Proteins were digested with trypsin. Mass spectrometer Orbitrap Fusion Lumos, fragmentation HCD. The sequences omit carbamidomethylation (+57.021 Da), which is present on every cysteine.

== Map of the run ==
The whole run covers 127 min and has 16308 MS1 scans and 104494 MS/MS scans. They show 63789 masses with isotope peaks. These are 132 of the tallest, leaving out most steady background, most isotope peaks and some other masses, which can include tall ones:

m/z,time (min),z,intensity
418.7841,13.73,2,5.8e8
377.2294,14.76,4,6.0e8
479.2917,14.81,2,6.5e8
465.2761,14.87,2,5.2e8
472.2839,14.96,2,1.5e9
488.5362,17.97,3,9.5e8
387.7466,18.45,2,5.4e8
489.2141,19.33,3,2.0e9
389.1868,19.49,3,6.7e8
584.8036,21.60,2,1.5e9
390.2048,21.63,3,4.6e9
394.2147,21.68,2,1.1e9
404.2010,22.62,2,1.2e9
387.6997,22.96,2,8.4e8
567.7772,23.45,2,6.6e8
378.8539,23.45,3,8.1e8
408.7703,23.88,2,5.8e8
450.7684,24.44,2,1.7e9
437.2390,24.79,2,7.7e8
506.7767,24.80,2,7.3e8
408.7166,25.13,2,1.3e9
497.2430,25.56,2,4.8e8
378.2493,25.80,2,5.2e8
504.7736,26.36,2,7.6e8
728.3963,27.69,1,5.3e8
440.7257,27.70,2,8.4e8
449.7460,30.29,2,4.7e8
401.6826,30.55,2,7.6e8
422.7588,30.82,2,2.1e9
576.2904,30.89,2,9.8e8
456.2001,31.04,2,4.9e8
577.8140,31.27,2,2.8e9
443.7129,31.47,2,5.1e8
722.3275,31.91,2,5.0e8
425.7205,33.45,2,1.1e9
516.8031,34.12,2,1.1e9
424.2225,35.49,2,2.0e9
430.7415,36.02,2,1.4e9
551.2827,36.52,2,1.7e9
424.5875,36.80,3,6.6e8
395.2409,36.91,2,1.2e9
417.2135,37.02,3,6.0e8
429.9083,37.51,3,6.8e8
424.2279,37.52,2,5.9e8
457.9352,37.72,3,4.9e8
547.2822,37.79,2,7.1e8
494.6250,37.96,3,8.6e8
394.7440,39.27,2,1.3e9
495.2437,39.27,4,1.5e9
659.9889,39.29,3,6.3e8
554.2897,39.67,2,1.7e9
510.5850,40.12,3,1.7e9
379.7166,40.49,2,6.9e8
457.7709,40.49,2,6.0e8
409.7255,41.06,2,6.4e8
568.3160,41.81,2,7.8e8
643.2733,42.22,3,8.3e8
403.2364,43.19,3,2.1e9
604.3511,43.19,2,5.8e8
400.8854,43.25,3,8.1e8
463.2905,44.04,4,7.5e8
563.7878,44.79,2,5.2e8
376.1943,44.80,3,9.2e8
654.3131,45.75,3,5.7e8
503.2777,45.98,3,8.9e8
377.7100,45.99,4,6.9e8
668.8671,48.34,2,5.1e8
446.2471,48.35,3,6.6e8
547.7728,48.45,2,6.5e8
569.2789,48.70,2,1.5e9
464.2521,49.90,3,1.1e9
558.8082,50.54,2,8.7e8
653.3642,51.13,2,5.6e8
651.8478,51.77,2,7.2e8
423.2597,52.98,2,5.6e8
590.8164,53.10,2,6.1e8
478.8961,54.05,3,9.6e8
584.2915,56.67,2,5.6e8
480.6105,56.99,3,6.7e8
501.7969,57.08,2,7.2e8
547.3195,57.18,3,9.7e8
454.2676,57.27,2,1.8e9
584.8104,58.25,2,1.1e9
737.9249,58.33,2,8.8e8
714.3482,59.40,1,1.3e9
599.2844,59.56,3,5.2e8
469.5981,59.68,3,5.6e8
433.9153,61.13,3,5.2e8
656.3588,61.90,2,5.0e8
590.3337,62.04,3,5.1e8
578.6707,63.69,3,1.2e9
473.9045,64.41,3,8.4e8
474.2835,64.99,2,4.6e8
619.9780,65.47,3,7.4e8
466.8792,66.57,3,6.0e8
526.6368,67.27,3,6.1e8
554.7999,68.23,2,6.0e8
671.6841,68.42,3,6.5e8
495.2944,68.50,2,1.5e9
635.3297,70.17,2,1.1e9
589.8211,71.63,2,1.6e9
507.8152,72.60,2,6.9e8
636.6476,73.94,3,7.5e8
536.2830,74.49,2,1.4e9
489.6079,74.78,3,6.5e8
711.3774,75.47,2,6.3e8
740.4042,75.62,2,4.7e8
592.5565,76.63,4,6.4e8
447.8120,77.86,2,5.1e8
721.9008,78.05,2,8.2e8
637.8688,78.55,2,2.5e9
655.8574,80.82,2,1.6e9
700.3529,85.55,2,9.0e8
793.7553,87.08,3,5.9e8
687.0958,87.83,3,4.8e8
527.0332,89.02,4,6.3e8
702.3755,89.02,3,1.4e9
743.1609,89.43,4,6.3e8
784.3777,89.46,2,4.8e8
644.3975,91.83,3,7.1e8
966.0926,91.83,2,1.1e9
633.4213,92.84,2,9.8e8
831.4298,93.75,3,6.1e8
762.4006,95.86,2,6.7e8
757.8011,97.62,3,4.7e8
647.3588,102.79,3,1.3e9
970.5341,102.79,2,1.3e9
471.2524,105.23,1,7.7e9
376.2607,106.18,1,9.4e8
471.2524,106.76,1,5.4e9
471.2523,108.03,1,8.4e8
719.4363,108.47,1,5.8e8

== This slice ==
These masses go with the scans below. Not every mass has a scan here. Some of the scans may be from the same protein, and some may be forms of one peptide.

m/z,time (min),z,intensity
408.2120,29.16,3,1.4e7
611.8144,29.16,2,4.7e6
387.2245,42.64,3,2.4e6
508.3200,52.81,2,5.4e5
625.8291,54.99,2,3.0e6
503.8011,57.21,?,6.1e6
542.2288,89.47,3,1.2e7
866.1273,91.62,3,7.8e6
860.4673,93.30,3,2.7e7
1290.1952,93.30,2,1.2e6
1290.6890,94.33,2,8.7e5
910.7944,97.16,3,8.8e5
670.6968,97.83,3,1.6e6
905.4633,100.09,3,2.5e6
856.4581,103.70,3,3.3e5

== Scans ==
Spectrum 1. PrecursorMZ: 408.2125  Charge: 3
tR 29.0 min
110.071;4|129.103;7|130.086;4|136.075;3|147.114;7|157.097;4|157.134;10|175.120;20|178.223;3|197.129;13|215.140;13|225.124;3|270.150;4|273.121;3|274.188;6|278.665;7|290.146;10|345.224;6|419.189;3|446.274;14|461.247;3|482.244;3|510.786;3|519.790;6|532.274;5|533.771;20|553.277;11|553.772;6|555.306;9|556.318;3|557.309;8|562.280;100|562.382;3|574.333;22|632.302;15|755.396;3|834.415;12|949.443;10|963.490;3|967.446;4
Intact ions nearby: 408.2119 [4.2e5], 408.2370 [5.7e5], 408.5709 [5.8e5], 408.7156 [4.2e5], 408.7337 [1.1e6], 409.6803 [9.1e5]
Fragment annotation:
562.280,y9++
533.771,y8++
175.120,y1+
834.415,y6-NH3+
553.277,y9-H2O++
290.146,y2+
129.103,a2+
553.772,y9-NH3++
532.274,y4+
157.097,b2+
273.121,y2-NH3+
419.189,y3+
136.075,imm(Y)
Best candidate: VGSQYRLEDR
Confidence in the match: 99%

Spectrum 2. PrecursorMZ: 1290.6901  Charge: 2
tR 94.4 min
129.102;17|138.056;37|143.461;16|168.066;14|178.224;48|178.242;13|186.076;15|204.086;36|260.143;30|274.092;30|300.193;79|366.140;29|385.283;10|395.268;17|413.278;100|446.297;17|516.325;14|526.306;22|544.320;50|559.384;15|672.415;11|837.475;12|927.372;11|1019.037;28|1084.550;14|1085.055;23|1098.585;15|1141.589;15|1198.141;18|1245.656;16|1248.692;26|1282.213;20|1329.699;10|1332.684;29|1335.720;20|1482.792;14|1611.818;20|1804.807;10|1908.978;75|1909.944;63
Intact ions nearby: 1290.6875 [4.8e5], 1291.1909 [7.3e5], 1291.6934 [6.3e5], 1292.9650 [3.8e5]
Fragment annotation:
413.278,b4+
300.193,b3+
1908.978,y17+
544.320,b5+
260.143,int. MK
1332.684,b12+
1019.037,y18++
1248.692,y11+
1085.055,y19++ M+1
526.306,b5-H2O+
1335.720,y12+
1611.818,y14+
446.297,y4+
129.102,y1-H2O+
395.268,b4-H2O+
1245.656,b11+
559.384,y5+
1098.585,b10+
1084.550,y19++
1482.792,y13+
516.325,a5+
837.475,y7+
672.415,b6+
385.283,a4+
Best candidate: SVLLMKPEAEFSPQSVYN(deam)LLSVK
Confidence in the match: 98%

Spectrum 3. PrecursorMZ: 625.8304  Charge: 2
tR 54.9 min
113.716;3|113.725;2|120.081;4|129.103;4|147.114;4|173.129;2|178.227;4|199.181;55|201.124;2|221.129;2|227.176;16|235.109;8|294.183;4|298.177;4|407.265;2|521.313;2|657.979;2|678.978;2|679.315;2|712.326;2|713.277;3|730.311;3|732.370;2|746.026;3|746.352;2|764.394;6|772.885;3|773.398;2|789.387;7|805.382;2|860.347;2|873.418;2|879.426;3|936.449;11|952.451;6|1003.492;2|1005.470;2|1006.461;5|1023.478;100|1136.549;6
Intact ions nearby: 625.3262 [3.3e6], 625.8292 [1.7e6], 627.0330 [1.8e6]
Fragment annotation:
1023.478,y9+
199.181,a2+
227.176,b2+
936.449,y8+
1136.549,y10+
764.394,y6+
1006.461,y9-NH3+
129.103,y1-H2O+
120.081,imm(F)
294.183,y2+
147.114,y1+
879.426,y7+
521.313,y4+
712.326,b7-NH3+
201.124,int. IS
173.129,int. IS-CO
1005.470,y9-H2O+
407.265,y3+
Best candidate: IISGDNENLFK as its M+1 isotope
Confidence in the match: 99%

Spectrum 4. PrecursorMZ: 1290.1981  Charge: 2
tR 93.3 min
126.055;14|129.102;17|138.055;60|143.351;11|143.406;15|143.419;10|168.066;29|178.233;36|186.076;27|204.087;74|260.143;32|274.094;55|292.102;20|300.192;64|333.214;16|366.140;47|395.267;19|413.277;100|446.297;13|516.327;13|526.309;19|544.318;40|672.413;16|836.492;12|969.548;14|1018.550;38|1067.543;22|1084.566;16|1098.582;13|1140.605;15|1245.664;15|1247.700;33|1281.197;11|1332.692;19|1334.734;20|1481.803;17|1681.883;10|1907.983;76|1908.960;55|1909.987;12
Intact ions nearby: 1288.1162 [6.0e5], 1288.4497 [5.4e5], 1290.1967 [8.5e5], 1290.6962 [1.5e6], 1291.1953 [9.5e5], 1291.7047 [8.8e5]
Compared with scan 2, this peptide measures about 0.98 Da lighter. The peaks in common include scan 2's b3+, b4+, b5+, b6+, b10+, b11+, b12+ and y4+. Shifted by that mass: scan 2's y7+ to 836.492, y11+ to 1247.700, y12+ to 1334.734, y13+ to 1481.803, y17+ to 1907.983.
Fragment annotation:
413.277,b4+
1907.983,y17+
300.192,b3+
544.318,b5+
1018.550,y18++
1247.700,y11+
260.143,int. MK
1067.543,b19++
1334.734,y12+
1332.692,b12+
395.267,b4-H2O+
526.309,b5-H2O+
1481.803,y13+
129.102,y1-H2O+
672.413,b6+
333.214,y3+
1140.605,y20++
1245.664,b11+
969.548,b9+
1098.582,b10+
446.297,y4+
836.492,y7+
1281.197,p-H2O++
1681.883,y15+
Best candidate: SVLLMKPEAEFSPQSVYNLLSVK
Confidence in the match: 99%

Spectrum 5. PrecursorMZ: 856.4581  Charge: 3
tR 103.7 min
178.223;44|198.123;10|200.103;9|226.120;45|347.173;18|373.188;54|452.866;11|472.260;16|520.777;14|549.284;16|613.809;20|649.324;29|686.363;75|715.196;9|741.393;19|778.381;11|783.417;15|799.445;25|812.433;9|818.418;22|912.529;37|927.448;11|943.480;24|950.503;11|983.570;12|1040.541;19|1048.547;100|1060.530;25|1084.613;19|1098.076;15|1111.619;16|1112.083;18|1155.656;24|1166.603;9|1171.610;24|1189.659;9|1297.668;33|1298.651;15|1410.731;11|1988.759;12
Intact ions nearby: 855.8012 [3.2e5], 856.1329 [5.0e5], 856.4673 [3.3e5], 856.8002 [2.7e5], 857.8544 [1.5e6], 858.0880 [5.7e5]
Fragment annotation:
686.363,y5+
912.529,y7+
649.324,b12++
799.445,y6+
1155.656,y10+
818.418,b16-H2O++
613.809,b11++
1040.541,b9+
1084.613,y9+
741.393,b6+
549.284,b10++
520.777,b9++
983.570,y8+
927.448,b8+
1410.731,b13+
812.433,b7+
Best candidate: DVQREIADLGEALATAIIPQWQK as its M+2 isotope
Confidence in the match: 90%

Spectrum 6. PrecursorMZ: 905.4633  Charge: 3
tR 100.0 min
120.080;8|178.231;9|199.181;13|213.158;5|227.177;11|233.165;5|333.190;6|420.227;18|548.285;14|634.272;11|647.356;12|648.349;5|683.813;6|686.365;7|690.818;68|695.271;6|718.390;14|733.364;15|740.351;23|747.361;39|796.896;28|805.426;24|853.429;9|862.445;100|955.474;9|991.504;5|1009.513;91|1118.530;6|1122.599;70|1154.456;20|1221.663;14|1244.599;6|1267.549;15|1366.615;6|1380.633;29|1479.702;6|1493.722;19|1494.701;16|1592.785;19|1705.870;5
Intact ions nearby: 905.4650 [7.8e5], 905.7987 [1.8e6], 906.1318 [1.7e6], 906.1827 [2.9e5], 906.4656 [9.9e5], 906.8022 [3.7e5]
Fragment annotation:
862.445,y8+
1009.513,y9+
1122.599,y10+
690.818,b12++
747.361,b13++
1380.633,b12+
796.896,b14++
805.426,y7+
1493.722,b13+
1592.785,b14+
420.227,y3+
1221.663,y11+
718.390,y6+
548.285,y4+
199.181,a2+
647.356,y5+
227.177,b2+
853.429,b15++
955.474,b9+
120.080,imm(F)
686.365,b6+
695.271,int. PGDYFD
333.190,y2+
1118.530,b10+
1244.599,y22++
213.158,int. LV
1705.870,b15+
991.504,y9-H2O+
Best candidate: ILGDMRPGDYFDLVLFGSAVQSWK
Confidence in the match: 99%

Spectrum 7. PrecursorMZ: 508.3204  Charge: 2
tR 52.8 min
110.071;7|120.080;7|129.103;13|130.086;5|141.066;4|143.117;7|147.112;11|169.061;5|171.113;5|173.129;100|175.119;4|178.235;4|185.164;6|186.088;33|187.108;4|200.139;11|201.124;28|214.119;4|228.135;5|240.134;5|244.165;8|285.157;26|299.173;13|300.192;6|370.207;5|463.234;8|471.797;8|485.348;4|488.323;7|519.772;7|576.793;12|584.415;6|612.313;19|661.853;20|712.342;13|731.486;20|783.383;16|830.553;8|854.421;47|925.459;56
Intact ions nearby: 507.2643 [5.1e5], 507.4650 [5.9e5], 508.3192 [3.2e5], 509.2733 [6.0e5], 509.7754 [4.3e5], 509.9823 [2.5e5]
Fragment annotation:
186.088,b2+
285.157,b3+
731.486,y6+
129.103,y1-H2O+
147.112,y1+
244.165,y2+
830.553,y7+
488.323,int. FVKL
120.080,imm(F)
584.415,y5+
169.061,b2-NH3+
130.086,y1-NH3+
485.348,y4+
Best candidate: ANVFVKLPK
Confidence in the match: 99%
Further peaks fit a co-eluting peptide: SLVANLAAANCYKK (3+), giving b2+ 201.124, b3+ 300.192, y6+ 783.383, y7+ 854.421, y8+ 925.459

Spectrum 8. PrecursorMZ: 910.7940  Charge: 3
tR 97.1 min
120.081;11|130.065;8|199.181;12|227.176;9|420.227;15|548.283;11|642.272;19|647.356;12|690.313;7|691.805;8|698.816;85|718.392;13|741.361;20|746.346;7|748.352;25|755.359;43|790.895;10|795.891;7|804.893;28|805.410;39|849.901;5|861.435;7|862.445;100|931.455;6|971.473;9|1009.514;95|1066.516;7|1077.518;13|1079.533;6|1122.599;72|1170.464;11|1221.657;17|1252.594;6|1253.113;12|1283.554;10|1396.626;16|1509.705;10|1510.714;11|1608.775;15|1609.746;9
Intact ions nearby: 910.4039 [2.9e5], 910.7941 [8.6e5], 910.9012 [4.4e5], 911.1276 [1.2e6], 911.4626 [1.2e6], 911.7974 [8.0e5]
Relative to scan 6, the neutral mass is about 15.99 Da heavier. Shared peaks include that scan's y3+, y4+, y5+, y6+, y8+, y9+, y10+ and y11+. Moved by the same mass, divided by the ion's charge: that scan's b9+ to 971.473, b12+ to 1396.626, b12++ to 698.816, b13+ to 1509.705, b13++ to 755.359.
Fragment annotation:
862.445,y8+
1009.514,y9+
698.816,b12++
1122.599,y10+
755.359,b13++
804.893,b14++
1221.657,y11+
1396.626,b12+
1608.775,b14+
420.227,y3+
718.392,y6+
199.181,a2+
647.356,y5+
120.081,imm(F)
1510.714,b13+ M+1
548.283,y4+
1509.705,b13+
227.176,b2+
971.473,b9+
861.435,b15++
746.346,b13-H2O++
795.891,b14-H2O++
1252.594,y22++
Best candidate: ILGDM(ox)RPGDYFDLVLFGSAVQSWK
Confidence in the match: 98%

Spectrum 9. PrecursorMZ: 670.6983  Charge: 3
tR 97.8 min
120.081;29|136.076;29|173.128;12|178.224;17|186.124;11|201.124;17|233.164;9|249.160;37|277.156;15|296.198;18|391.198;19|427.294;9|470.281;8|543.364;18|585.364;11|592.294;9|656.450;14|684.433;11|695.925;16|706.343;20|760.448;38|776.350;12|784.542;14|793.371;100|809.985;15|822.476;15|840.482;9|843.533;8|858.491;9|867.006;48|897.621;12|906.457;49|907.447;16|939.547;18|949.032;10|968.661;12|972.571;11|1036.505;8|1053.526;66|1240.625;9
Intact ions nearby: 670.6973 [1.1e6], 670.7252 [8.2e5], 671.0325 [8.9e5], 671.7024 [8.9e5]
Fragment annotation:
793.371,y7+
1053.526,y9+
906.457,y8+
120.081,imm(F)
706.343,y6+
939.547,b10-H2O+
296.198,b3-H2O+
201.124,b2+
173.128,a2+
776.350,y7-NH3+
585.364,b6+
684.433,b7+
858.491,b9+
427.294,b4+
592.294,y5+
840.482,b9-H2O+
1036.505,y9-NH3+
Best candidate: VTLLSAVSSVFLSNTNTEK
Confidence in the match: 99%

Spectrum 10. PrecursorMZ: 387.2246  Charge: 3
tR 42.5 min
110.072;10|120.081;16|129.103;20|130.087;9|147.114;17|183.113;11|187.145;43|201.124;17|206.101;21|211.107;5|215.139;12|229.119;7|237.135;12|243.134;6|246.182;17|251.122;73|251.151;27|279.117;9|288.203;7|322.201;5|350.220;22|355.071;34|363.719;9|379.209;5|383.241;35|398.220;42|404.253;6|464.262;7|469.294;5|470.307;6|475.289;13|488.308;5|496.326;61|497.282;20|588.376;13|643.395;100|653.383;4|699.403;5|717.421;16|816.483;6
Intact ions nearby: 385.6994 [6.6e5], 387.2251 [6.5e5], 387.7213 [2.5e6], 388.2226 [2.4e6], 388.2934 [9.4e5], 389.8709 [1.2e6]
Fragment annotation:
187.145,a2+
129.103,y1-H2O+
147.114,y1+
717.421,y6+
475.289,y4+
588.376,y5+
215.139,b2+
130.087,y1-NH3+
464.262,y8-H2O++
816.483,y7+
404.253,y3+
699.403,y6-H2O+
Best candidate: TLEVELAKEK
Confidence in the match: 99%

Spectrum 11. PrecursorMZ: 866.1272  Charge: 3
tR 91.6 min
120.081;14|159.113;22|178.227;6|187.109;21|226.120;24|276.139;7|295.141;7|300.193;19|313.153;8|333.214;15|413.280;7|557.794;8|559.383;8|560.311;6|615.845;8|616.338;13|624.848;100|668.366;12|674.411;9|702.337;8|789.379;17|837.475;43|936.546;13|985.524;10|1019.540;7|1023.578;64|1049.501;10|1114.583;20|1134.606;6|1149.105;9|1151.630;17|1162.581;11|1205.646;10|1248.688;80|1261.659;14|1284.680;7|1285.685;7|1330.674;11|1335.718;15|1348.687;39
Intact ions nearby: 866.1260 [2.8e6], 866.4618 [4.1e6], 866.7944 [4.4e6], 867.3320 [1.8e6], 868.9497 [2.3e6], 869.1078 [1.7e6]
Compared with scan 2, this peptide measures about 15.99 Da heavier. Recurring here: scan 2's b3+, b4+, y5+, y7+, y11+ and y12+. Moved by the same mass: that scan's b5+ to 560.311, b10+ to 1114.583, b11+ to 1261.659, b12+ to 1348.687.
Fragment annotation:
624.848,y11++
1248.688,y11+
1023.578,y9+
837.475,y7+
1348.687,b12+
226.120,int. PQ
159.113,a2+
187.109,b2+
1114.583,b10+
300.193,b3+
1151.630,y10+
333.214,y3+
1335.718,y12+
120.081,imm(F)
1261.659,b11+
936.546,y8+
616.338,y11-NH3++
668.366,y12++
1330.674,b12-H2O+
1205.646,y21++
1149.105,y20++
674.411,y6+
313.153,int. SPQ
615.845,y11-H2O++
559.383,y5+
557.794,b10++
295.141,int. SPQ-H2O
1285.685,b12-CH4SO+ M+1
413.280,b4+
1284.680,b12-CH4SO+
276.139,int. M(ox)K
1134.606,y10-NH3+
560.311,b5+
Best candidate: SVLLM(ox)KPEAEFSPQSVYN(deam)LLSVK
Confidence in the match: 98%

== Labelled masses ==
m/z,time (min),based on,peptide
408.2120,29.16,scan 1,VGSQYRLEDR
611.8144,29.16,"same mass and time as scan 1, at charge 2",VGSQYRLEDR
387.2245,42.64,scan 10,TLEVELAKEK
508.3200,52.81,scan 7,ANVFVKLPK
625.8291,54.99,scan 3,IISGDNENLFK as its M+1 isotope
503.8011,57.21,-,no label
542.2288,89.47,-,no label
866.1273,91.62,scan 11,SVLLM(ox)KPEAEFSPQSVYN(deam)LLSVK
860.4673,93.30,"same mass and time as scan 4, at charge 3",SVLLMKPEAEFSPQSVYNLLSVK
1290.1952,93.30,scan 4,SVLLMKPEAEFSPQSVYNLLSVK
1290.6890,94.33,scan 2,SVLLMKPEAEFSPQSVYN(deam)LLSVK
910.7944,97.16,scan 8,ILGDM(ox)RPGDYFDLVLFGSAVQSWK
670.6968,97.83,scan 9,VTLLSAVSSVFLSNTNTEK
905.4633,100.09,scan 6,ILGDMRPGDYFDLVLFGSAVQSWK
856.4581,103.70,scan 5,DVQREIADLGEALATAIIPQWQK as its M+2 isotope